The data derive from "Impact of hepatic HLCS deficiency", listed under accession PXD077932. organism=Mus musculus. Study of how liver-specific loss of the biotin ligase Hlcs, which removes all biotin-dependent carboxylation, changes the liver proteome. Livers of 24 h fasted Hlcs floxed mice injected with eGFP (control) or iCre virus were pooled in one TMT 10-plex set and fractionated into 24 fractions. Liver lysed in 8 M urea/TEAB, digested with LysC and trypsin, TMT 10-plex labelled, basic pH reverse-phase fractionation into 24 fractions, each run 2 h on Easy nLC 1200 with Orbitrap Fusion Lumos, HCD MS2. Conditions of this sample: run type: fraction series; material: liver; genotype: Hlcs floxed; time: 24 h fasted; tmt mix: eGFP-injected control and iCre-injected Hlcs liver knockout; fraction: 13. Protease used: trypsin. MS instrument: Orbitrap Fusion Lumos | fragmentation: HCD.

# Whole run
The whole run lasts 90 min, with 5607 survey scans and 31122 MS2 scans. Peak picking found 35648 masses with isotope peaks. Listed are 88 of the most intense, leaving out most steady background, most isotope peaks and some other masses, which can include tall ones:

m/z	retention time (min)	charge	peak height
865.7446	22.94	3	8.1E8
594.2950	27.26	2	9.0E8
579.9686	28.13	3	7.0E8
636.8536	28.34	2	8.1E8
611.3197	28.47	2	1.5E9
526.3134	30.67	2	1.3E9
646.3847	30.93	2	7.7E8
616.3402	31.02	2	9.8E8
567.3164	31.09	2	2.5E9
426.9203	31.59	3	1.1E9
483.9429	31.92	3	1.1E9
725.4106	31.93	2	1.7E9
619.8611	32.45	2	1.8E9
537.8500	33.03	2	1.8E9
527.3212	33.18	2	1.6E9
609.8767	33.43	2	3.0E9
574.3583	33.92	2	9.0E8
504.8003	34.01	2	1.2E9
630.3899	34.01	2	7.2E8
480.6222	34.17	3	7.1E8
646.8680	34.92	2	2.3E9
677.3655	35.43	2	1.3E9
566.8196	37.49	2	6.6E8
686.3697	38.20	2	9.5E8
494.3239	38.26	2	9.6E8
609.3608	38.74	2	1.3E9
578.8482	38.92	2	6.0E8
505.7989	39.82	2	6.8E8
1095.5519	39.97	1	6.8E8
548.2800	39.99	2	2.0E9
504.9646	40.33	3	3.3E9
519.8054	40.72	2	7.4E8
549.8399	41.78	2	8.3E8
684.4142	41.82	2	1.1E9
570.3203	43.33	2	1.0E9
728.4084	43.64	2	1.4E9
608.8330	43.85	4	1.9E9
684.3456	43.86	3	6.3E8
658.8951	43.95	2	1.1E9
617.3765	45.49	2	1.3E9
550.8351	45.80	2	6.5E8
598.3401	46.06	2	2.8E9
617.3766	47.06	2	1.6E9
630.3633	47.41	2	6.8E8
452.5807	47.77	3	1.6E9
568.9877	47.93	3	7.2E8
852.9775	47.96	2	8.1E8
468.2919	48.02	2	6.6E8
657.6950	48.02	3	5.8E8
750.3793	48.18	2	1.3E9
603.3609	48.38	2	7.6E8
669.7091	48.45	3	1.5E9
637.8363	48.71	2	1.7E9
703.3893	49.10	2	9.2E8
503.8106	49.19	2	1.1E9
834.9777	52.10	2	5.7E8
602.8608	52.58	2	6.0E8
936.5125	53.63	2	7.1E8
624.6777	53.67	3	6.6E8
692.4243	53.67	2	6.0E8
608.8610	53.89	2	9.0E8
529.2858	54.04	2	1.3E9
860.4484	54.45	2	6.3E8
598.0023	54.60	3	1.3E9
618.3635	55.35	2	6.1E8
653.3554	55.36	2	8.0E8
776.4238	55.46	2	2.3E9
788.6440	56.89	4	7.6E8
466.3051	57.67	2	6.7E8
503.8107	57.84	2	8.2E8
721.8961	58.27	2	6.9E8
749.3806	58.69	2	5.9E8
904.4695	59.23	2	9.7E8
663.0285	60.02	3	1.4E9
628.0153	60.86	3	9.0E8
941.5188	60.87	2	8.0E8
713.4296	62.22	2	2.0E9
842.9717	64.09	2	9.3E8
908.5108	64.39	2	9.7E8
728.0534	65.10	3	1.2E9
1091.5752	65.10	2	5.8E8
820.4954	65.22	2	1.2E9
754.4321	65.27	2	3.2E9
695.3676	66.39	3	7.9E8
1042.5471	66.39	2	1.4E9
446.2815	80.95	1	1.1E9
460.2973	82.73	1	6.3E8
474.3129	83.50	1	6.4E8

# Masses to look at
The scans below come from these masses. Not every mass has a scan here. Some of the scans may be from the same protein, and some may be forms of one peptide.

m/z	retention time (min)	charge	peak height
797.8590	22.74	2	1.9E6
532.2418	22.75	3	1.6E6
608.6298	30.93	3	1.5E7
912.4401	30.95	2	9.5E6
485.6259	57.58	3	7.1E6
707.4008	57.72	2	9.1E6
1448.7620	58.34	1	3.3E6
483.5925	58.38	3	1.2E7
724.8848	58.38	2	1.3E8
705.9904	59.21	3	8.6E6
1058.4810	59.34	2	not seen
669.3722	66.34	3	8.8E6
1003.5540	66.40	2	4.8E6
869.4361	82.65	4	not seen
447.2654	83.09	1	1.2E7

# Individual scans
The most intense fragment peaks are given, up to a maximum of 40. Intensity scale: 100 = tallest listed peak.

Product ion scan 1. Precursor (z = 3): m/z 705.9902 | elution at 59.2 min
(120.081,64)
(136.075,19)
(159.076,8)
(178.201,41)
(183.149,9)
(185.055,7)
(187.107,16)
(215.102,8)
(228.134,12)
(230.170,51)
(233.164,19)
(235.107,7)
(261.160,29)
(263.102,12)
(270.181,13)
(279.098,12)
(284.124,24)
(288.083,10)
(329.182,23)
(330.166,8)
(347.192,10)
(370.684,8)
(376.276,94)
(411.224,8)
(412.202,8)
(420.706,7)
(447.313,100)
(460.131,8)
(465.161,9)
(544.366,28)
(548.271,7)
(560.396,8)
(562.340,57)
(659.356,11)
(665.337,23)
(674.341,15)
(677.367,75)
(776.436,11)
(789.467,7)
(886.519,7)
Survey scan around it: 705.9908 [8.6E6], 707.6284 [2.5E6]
Peptide call: LGVYDADGDGDFDVDDAK[TMT6plex] (90%)
From: Aspartyl/asparaginyl beta-hydroxylase (Asph, Q8BSY0)
Ions assigned:
(120.081,64) [Imm-F]
(136.075,19) [Imm-Y]
(159.076,8) [none]
(178.201,41) [none]
(183.149,9) [none]
(185.055,7) [none]
(187.107,16) [int(DV-CO)]
(215.102,8) [int(DV)]
(228.134,12) [none]
(230.170,51) [tag ion]
(233.164,19) [none]
(235.107,7) [int(DF-CO)]
(261.160,29) [none]
(263.102,12) [int(DF)]
(270.181,13) [b3+]
(279.098,12) [int(YD)]
(284.124,24) [none]
(288.083,10) [int(DGD)]
(329.182,23) [none]
(330.166,8) [none]
(347.192,10) [none]
(370.684,8) [none]
(376.276,94) [y1+]
(411.224,8) [none]
(412.202,8) [none]
(420.706,7) [none]
(447.313,100) [y2+]
(460.131,8) [none]
(465.161,9) [int(YDAD)]
(544.366,28) [none]
(548.271,7) [b5+]
(560.396,8) [none]
(562.340,57) [y3+]
(659.356,11) [y4-H2O+]
(665.337,23) [none]
(674.341,15) [none]
(677.367,75) [y4+]
(776.436,11) [y5+]
(789.467,7) [none]
(886.519,7) [none]

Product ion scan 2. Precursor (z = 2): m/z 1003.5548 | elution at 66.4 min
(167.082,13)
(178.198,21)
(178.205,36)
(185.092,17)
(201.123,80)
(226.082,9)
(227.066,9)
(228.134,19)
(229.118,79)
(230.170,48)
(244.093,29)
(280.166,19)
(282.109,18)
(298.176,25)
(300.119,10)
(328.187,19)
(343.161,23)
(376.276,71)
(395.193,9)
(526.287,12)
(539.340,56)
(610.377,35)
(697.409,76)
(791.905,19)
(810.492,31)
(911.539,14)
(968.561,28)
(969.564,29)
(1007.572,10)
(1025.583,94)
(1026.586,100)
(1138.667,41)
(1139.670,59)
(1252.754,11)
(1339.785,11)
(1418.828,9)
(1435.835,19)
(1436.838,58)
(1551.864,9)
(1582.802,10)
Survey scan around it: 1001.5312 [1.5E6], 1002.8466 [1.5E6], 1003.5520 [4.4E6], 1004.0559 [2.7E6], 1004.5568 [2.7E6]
Peptide call: DLVQDPSLLGGTISAYK[TMT6plex] (99%)
From: Gephyrin (Gphn, Q8BUV3)
Ions assigned:
(167.082,13) [int(PS-H2O)]
(178.198,21) [none]
(178.205,36) [none]
(185.092,17) [int(PS)]
(201.123,80) [a2+]
(226.082,9) [none]
(227.066,9) [none]
(228.134,19) [int(VQ)]
(229.118,79) [b2+]
(230.170,48) [tag ion]
(244.093,29) [int(QD)]
(280.166,19) [int(PSL-H2O)]
(282.109,18) [int(DPS-H2O)]
(298.176,25) [int(PSL)]
(300.119,10) [int(DPS)]
(328.187,19) [b3+]
(343.161,23) [int(VQD)]
(376.276,71) [y1+]
(395.193,9) [none]
(526.287,12) [none]
(539.340,56) [y2+]
(610.377,35) [y3+]
(697.409,76) [y4+]
(791.905,19) [none]
(810.492,31) [y5+]
(911.539,14) [y6+]
(968.561,28) [y7+]
(969.564,29) [y7+ isotope]
(1007.572,10) [y8-H2O+]
(1025.583,94) [y8+]
(1026.586,100) [y8+ isotope]
(1138.667,41) [y9+]
(1139.670,59) [none]
(1252.754,11) [none]
(1339.785,11) [none]
(1418.828,9) [none]
(1435.835,19) [y12+]
(1436.838,58) [none]
(1551.864,9) [none]
(1582.802,10) [none]

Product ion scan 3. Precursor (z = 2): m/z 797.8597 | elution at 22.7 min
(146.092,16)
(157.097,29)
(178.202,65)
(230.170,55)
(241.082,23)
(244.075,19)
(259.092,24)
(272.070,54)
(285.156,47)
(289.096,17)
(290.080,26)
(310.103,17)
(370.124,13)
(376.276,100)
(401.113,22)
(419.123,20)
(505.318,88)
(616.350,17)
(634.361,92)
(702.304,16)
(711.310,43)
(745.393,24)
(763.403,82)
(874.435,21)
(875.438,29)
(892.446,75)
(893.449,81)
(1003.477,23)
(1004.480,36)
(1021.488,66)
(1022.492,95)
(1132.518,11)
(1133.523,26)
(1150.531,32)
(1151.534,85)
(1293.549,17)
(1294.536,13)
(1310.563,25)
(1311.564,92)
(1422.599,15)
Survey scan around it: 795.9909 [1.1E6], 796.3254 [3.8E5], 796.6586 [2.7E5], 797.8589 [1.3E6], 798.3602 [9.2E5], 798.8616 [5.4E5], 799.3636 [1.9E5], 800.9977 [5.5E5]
Peptide call: GVQC[Carbamidomethyl]EEEEEEK[TMT6plex] (99%)
From: Gephyrin (Gphn, Q8BUV3)
Ions assigned:
(146.092,16) [none]
(157.097,29) [b2+]
(178.202,65) [none]
(230.170,55) [tag ion]
(241.082,23) [int(EE-H2O)]
(244.075,19) [none]
(259.092,24) [int(EE)]
(272.070,54) [int(C[Carbamidomethyl]E-H2O)]
(285.156,47) [b3+]
(289.096,17) [int(QC[Carbamidomethyl])]
(290.080,26) [int(C[Carbamidomethyl]E)]
(310.103,17) [none]
(370.124,13) [none]
(376.276,100) [y1+]
(401.113,22) [int(C[Carbamidomethyl]EE-H2O)]
(419.123,20) [int(C[Carbamidomethyl]EE)]
(505.318,88) [y2+]
(616.350,17) [y3-H2O+]
(634.361,92) [y3+]
(702.304,16) [none]
(711.310,43) [none]
(745.393,24) [y4-H2O+]
(763.403,82) [y4+]
(874.435,21) [y5-H2O+]
(875.438,29) [none]
(892.446,75) [y5+]
(893.449,81) [y5+ isotope]
(1003.477,23) [y6-H2O+]
(1004.480,36) [none]
(1021.488,66) [y6+]
(1022.492,95) [none]
(1132.518,11) [y7-H2O+]
(1133.523,26) [none]
(1150.531,32) [y7+]
(1151.534,85) [none]
(1293.549,17) [none]
(1294.536,13) [none]
(1310.563,25) [y8+]
(1311.564,92) [none]
(1422.599,15) [none]

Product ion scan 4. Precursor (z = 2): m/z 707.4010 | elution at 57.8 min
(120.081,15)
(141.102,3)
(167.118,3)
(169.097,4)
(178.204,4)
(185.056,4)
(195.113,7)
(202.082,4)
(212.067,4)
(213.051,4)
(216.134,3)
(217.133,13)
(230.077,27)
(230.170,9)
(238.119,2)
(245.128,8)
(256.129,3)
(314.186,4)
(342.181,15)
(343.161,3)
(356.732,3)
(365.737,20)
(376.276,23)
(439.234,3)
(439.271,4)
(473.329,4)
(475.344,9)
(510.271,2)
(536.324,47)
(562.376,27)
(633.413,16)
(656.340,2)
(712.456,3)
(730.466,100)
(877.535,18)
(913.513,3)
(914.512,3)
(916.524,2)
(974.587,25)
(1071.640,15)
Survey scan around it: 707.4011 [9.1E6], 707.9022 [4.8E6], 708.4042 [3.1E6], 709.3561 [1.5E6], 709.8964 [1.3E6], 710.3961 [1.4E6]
Peptide call: DNLPPFPASVK[TMT6plex] (99%)
From: Gephyrin (Gphn, Q8BUV3)
Ions assigned:
(120.081,15) [Imm-F]
(141.102,3) [int(PA-CO)]
(167.118,3) [int(PP-CO)]
(169.097,4) [int(PA)]
(178.204,4) [none]
(185.056,4) [none]
(195.113,7) [int(PP)]
(202.082,4) [a2+]
(212.067,4) [b2-H2O+]
(213.051,4) [b2-NH3+]
(216.134,3) [none]
(217.133,13) [int(PF-CO)]
(230.077,27) [b2+]
(230.170,9) [tag ion]
(238.119,2) [int(PAS-H2O)]
(245.128,8) [int(PF)]
(256.129,3) [int(PAS)]
(314.186,4) [none]
(342.181,15) [int(PPF)]
(343.161,3) [b3+]
(356.732,3) [y5-H2O++]
(365.737,20) [y5++]
(376.276,23) [y1+]
(439.234,3) [int(PPFP)]
(439.271,4) [y6++]
(473.329,4) [none]
(475.344,9) [y2+]
(510.271,2) [int(PPFPA)]
(536.324,47) [y8++]
(562.376,27) [y3+]
(633.413,16) [y4+]
(656.340,2) [none]
(712.456,3) [y5-H2O+]
(730.466,100) [y5+]
(877.535,18) [y6+]
(913.513,3) [none]
(914.512,3) [none]
(916.524,2) [none]
(974.587,25) [y7+]
(1071.640,15) [y8+]

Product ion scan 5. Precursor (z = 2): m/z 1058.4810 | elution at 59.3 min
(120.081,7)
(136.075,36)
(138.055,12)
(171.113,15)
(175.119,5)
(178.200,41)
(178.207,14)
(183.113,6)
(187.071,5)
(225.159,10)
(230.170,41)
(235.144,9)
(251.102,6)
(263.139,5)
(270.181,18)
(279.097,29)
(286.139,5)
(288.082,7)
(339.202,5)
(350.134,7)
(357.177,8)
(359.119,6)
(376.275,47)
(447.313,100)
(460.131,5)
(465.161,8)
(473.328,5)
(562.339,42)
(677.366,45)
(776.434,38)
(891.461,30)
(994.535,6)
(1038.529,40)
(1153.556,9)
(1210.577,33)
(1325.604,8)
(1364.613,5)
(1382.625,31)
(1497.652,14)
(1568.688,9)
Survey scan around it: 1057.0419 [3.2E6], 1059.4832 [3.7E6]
The same neutral mass as scan 1, in a different charge state and at about the same time. Shared peaks include that scan's b3+, y1+, y2+, y3+, y4+ and y5+.
Peptide call: LGVYDADGDGDFDVDDAK[TMT6plex] (99%)
From: Aspartyl/asparaginyl beta-hydroxylase (Asph, Q8BSY0)
Ions assigned:
(120.081,7) [Imm-F]
(136.075,36) [Imm-Y]
(138.055,12) [none]
(171.113,15) [b2+]
(175.119,5) [none]
(178.200,41) [none]
(178.207,14) [none]
(183.113,6) [none]
(187.071,5) [int(DA)]
(225.159,10) [none]
(230.170,41) [tag ion]
(235.144,9) [int(VY-CO)]
(251.102,6) [int(YD-CO)]
(263.139,5) [int(VY)]
(270.181,18) [b3+]
(279.097,29) [int(YD)]
(286.139,5) [none]
(288.082,7) [int(DGD)]
(339.202,5) [none]
(350.134,7) [int(YDA)]
(357.177,8) [none]
(359.119,6) [int(DADG)]
(376.275,47) [y1+]
(447.313,100) [y2+]
(460.131,5) [none]
(465.161,8) [int(YDAD)]
(473.328,5) [none]
(562.339,42) [y3+]
(677.366,45) [y4+]
(776.434,38) [y5+]
(891.461,30) [y6+]
(994.535,6) [none]
(1038.529,40) [y7+]
(1153.556,9) [y8+]
(1210.577,33) [y9+]
(1325.604,8) [y10+]
(1364.613,5) [y11-H2O+]
(1382.625,31) [y11+]
(1497.652,14) [y12+]
(1568.688,9) [y13+]

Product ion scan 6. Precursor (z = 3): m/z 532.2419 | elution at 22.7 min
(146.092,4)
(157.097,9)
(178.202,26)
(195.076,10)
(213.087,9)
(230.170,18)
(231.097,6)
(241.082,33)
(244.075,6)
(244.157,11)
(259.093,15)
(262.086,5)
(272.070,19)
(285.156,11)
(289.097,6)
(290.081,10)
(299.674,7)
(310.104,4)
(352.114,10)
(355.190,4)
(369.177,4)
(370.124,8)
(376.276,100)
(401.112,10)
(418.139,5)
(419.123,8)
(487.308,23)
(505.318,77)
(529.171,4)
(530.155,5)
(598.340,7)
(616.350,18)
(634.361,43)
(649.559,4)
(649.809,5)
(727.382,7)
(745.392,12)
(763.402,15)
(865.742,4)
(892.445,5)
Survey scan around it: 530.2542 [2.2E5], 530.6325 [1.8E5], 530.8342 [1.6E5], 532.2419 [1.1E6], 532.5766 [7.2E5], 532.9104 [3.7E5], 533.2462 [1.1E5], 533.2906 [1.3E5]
The same neutral mass as scan 3, in a different charge state and at about the same time. The peaks in common include that scan's b2+, b3+, y1+, y2+, y3+, y4+ and y5+.
Peptide call: GVQC[Carbamidomethyl]EEEEEEK[TMT6plex] (99%)
From: Gephyrin (Gphn, Q8BUV3)
Ions assigned:
(146.092,4) [none]
(157.097,9) [b2+]
(178.202,26) [none]
(195.076,10) [none]
(213.087,9) [none]
(230.170,18) [tag ion]
(231.097,6) [int(EE-CO)]
(241.082,33) [int(EE-H2O)]
(244.075,6) [none]
(244.157,11) [y2-H2O++]
(259.093,15) [int(EE)]
(262.086,5) [int(C[Carbamidomethyl]E-CO)]
(272.070,19) [int(C[Carbamidomethyl]E-H2O)]
(285.156,11) [b3+]
(289.097,6) [int(QC[Carbamidomethyl])]
(290.081,10) [int(C[Carbamidomethyl]E)]
(299.674,7) [none]
(310.104,4) [none]
(352.114,10) [none]
(355.190,4) [none]
(369.177,4) [none]
(370.124,8) [none]
(376.276,100) [y1+]
(401.112,10) [int(C[Carbamidomethyl]EE-H2O)]
(418.139,5) [int(QC[Carbamidomethyl]E)]
(419.123,8) [int(C[Carbamidomethyl]EE)]
(487.308,23) [y2-H2O+]
(505.318,77) [y2+]
(529.171,4) [none]
(530.155,5) [none]
(598.340,7) [none]
(616.350,18) [y3-H2O+]
(634.361,43) [y3+]
(649.559,4) [none]
(649.809,5) [none]
(727.382,7) [none]
(745.392,12) [y4-H2O+]
(763.402,15) [y4+]
(865.742,4) [none]
(892.445,5) [y5+]

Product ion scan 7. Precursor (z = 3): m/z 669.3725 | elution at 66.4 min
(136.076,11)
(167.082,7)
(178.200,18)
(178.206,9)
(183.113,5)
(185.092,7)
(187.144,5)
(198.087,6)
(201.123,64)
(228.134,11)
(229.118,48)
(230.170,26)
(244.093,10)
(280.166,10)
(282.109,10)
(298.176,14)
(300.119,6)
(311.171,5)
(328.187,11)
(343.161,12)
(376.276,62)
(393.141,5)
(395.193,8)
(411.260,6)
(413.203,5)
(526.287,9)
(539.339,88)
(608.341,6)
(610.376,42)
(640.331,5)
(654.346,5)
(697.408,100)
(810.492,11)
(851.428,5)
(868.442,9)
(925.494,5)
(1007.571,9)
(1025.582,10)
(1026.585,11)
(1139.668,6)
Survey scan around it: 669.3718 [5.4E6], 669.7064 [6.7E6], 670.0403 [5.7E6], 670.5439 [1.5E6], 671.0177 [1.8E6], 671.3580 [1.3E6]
Same neutral mass as scan 2, in a different charge state and at about the same time. The peaks in common include scan 2's b2+, b3+, y1+, y2+, y3+, y4+, y5+ and y8+.
Peptide call: DLVQDPSLLGGTISAYK[TMT6plex] (99%)
From: Gephyrin (Gphn, Q8BUV3)
Ions assigned:
(136.076,11) [Imm-Y]
(167.082,7) [int(PS-H2O)]
(178.200,18) [none]
(178.206,9) [none]
(183.113,5) [none]
(185.092,7) [int(PS)]
(187.144,5) [none]
(198.087,6) [none]
(201.123,64) [a2+]
(228.134,11) [int(VQ)]
(229.118,48) [b2+]
(230.170,26) [tag ion]
(244.093,10) [int(QD)]
(280.166,10) [int(PSL-H2O)]
(282.109,10) [int(DPS-H2O)]
(298.176,14) [int(PSL)]
(300.119,6) [int(DPS)]
(311.171,5) [none]
(328.187,11) [b3+]
(343.161,12) [int(VQD)]
(376.276,62) [y1+]
(393.141,5) [none]
(395.193,8) [none]
(411.260,6) [int(PSLL)]
(413.203,5) [int(DPSL)]
(526.287,9) [none]
(539.339,88) [y2+]
(608.341,6) [none]
(610.376,42) [y3+]
(640.331,5) [none]
(654.346,5) [none]
(697.408,100) [y4+]
(810.492,11) [y5+]
(851.428,5) [none]
(868.442,9) [b8+]
(925.494,5) [none]
(1007.571,9) [y8-H2O+]
(1025.582,10) [y8+]
(1026.585,11) [y8+ isotope]
(1139.668,6) [none]

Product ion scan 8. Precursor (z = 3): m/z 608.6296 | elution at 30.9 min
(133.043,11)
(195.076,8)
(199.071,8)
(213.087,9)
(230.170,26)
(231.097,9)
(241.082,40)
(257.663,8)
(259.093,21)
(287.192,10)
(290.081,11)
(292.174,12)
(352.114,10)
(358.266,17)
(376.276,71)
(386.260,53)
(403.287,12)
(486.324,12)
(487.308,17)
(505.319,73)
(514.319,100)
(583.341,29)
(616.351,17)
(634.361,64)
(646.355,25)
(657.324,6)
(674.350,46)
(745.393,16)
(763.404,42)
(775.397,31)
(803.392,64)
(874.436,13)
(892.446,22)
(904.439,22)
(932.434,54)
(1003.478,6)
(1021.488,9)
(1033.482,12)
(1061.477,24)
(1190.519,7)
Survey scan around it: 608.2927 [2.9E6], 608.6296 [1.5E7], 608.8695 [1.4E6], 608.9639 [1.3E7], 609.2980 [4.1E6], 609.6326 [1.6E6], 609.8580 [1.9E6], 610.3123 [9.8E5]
Relative to scan 3, this peptide measures about 229.16 Da heavier. The peaks in common include that scan's y1+, y2+, y3+, y4+, y5+ and y6+. Shifted by that mass: that scan's b2+ to 386.26, b3+ to 514.32.
Peptide call: [TMT6plex]-GVQC[Carbamidomethyl]EEEEEEK[TMT6plex] (99%)
From: Gephyrin (Gphn, Q8BUV3)
Ions assigned:
(133.043,11) [Imm-C(cam)]
(195.076,8) [none]
(199.071,8) [none]
(213.087,9) [none]
(230.170,26) [tag ion]
(231.097,9) [int(EE-CO)]
(241.082,40) [int(EE-H2O)]
(257.663,8) [none]
(259.093,21) [int(EE)]
(287.192,10) [b1+]
(290.081,11) [int(C[Carbamidomethyl]E)]
(292.174,12) [none]
(352.114,10) [none]
(358.266,17) [a2+]
(376.276,71) [y1+]
(386.260,53) [b2+]
(403.287,12) [none]
(486.324,12) [a3+]
(487.308,17) [y2-H2O+]
(505.319,73) [y2+]
(514.319,100) [b3+]
(583.341,29) [none]
(616.351,17) [y3-H2O+]
(634.361,64) [y3+]
(646.355,25) [a4+]
(657.324,6) [b4-NH3+]
(674.350,46) [b4+]
(745.393,16) [y4-H2O+]
(763.404,42) [y4+]
(775.397,31) [a5+]
(803.392,64) [b5+]
(874.436,13) [y5-H2O+]
(892.446,22) [y5+]
(904.439,22) [a6+]
(932.434,54) [b6+]
(1003.478,6) [y6-H2O+]
(1021.488,9) [y6+]
(1033.482,12) [a7+]
(1061.477,24) [b7+]
(1190.519,7) [b8+]

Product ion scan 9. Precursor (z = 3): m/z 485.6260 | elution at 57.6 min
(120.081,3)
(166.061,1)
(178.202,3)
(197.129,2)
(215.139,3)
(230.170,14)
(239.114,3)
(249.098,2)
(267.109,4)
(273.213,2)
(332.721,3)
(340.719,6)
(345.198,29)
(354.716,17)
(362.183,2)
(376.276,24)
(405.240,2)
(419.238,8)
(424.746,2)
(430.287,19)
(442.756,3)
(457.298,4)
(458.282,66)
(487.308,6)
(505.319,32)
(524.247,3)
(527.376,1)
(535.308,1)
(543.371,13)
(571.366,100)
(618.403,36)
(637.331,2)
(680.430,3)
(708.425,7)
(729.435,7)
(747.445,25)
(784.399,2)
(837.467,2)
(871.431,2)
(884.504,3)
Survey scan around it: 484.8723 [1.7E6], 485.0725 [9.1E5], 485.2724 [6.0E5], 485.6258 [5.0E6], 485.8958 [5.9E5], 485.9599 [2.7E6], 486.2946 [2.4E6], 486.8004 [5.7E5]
Peptide call: [TMT6plex]-DIIHELEK[TMT6plex] (99%)
From: BAR/IMD domain-containing adapter protein 2-like 1 (Baiap2l1, Q9DBJ3)
Ions assigned:
(120.081,3) [none]
(166.061,1) [none]
(178.202,3) [none]
(197.129,2) [none]
(215.139,3) [none]
(230.170,14) [tag ion]
(239.114,3) [int(HE-CO)]
(249.098,2) [int(HE-H2O)]
(267.109,4) [int(HE)]
(273.213,2) [none]
(332.721,3) [none]
(340.719,6) [none]
(345.198,29) [b1+]
(354.716,17) [b4++]
(362.183,2) [none]
(376.276,24) [y1+]
(405.240,2) [none]
(419.238,8) [b5++]
(424.746,2) [none]
(430.287,19) [a2+]
(442.756,3) [y5++]
(457.298,4) [none]
(458.282,66) [b2+]
(487.308,6) [y2-H2O+]
(505.319,32) [y2+]
(524.247,3) [none]
(527.376,1) [none]
(535.308,1) [none]
(543.371,13) [a3+]
(571.366,100) [b3+]
(618.403,36) [y3+]
(637.331,2) [none]
(680.430,3) [a4+]
(708.425,7) [b4+]
(729.435,7) [y4-H2O+]
(747.445,25) [y4+]
(784.399,2) [none]
(837.467,2) [b5+]
(871.431,2) [none]
(884.504,3) [y5+]

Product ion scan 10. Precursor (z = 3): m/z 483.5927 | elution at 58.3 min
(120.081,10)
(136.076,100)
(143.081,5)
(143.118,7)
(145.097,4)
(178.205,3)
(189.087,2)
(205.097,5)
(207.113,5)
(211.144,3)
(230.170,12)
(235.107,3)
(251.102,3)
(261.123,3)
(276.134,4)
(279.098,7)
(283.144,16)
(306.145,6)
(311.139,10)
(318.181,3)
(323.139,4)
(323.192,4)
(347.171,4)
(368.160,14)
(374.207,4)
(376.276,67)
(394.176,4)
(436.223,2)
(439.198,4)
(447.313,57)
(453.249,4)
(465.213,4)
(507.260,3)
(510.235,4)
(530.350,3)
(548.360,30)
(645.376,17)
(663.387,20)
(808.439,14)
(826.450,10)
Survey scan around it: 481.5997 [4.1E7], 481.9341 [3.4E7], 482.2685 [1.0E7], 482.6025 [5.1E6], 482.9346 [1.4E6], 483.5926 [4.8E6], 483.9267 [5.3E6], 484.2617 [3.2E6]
Peptide call: AAYFGIYDTAK[TMT6plex] (99%)
From: ADP/ATP translocase 2 (Slc25a5, P51881)
Ions assigned:
(120.081,10) [Imm-F]
(136.076,100) [Imm-Y]
(143.081,5) [b2+]
(143.118,7) [none]
(145.097,4) [none]
(178.205,3) [none]
(189.087,2) [none]
(205.097,5) [int(FG)]
(207.113,5) [int(AY-CO)]
(211.144,3) [none]
(230.170,12) [tag ion]
(235.107,3) [int(AY)]
(251.102,3) [int(YD-CO)]
(261.123,3) [none]
(276.134,4) [none]
(279.098,7) [int(YD)]
(283.144,16) [int(YF-CO)]
(306.145,6) [b3+]
(311.139,10) [int(YF)]
(318.181,3) [int(FGI)]
(323.139,4) [none]
(323.192,4) [y4-H2O++]
(347.171,4) [none]
(368.160,14) [int(YFG)]
(374.207,4) [none]
(376.276,67) [y1+]
(394.176,4) [none]
(436.223,2) [none]
(439.198,4) [int(AYFG)]
(447.313,57) [y2+]
(453.249,4) [none]
(465.213,4) [none]
(507.260,3) [none]
(510.235,4) [b5+]
(530.350,3) [y3-H2O+]
(548.360,30) [y3+]
(645.376,17) [y4-H2O+]
(663.387,20) [y4+]
(808.439,14) [y5-H2O+]
(826.450,10) [y5+]

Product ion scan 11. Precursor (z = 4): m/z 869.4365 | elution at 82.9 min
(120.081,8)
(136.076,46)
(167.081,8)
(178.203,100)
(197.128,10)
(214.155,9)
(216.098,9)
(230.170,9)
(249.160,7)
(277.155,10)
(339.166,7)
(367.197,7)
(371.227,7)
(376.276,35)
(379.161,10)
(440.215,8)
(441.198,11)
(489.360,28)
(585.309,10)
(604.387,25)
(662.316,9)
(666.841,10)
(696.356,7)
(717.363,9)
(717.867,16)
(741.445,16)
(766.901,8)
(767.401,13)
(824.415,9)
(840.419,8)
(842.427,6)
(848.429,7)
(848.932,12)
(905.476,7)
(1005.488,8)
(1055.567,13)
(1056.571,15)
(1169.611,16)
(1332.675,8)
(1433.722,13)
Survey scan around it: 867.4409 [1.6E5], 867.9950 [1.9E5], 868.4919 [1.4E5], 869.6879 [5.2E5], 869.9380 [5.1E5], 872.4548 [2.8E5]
Peptide call: unassigned

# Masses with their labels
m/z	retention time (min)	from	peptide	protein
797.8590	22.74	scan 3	GVQC[Carbamidomethyl]EEEEEEK[TMT6plex]	Gphn
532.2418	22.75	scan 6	GVQC[Carbamidomethyl]EEEEEEK[TMT6plex]	Gphn
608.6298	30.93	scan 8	[TMT6plex]-GVQC[Carbamidomethyl]EEEEEEK[TMT6plex]	Gphn
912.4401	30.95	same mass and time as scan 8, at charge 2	[TMT6plex]-GVQC[Carbamidomethyl]EEEEEEK[TMT6plex]	Gphn
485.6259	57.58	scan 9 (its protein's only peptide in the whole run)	[TMT6plex]-DIIHELEK[TMT6plex]	Baiap2l1 (rests on one peptide)
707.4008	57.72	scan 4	DNLPPFPASVK[TMT6plex]	Gphn
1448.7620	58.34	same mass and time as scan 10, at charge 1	AAYFGIYDTAK[TMT6plex]	Slc25a5
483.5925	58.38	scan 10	AAYFGIYDTAK[TMT6plex]	Slc25a5
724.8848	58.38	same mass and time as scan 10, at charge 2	AAYFGIYDTAK[TMT6plex]	Slc25a5
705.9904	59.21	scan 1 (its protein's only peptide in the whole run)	LGVYDADGDGDFDVDDAK[TMT6plex]	Asph (rests on one peptide)
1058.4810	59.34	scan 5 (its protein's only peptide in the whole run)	LGVYDADGDGDFDVDDAK[TMT6plex]	Asph (rests on one peptide)
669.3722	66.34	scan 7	DLVQDPSLLGGTISAYK[TMT6plex]	Gphn
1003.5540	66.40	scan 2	DLVQDPSLLGGTISAYK[TMT6plex]	Gphn
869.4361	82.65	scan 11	unknown	-
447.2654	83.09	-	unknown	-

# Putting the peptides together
- Scans 2, 3, 4, 6, 7 and 8: 3 peptides of Gephyrin (Gphn, Q8BUV3). These scans cover residues 41-57, 209-219 and 396-406 of its 769 residues.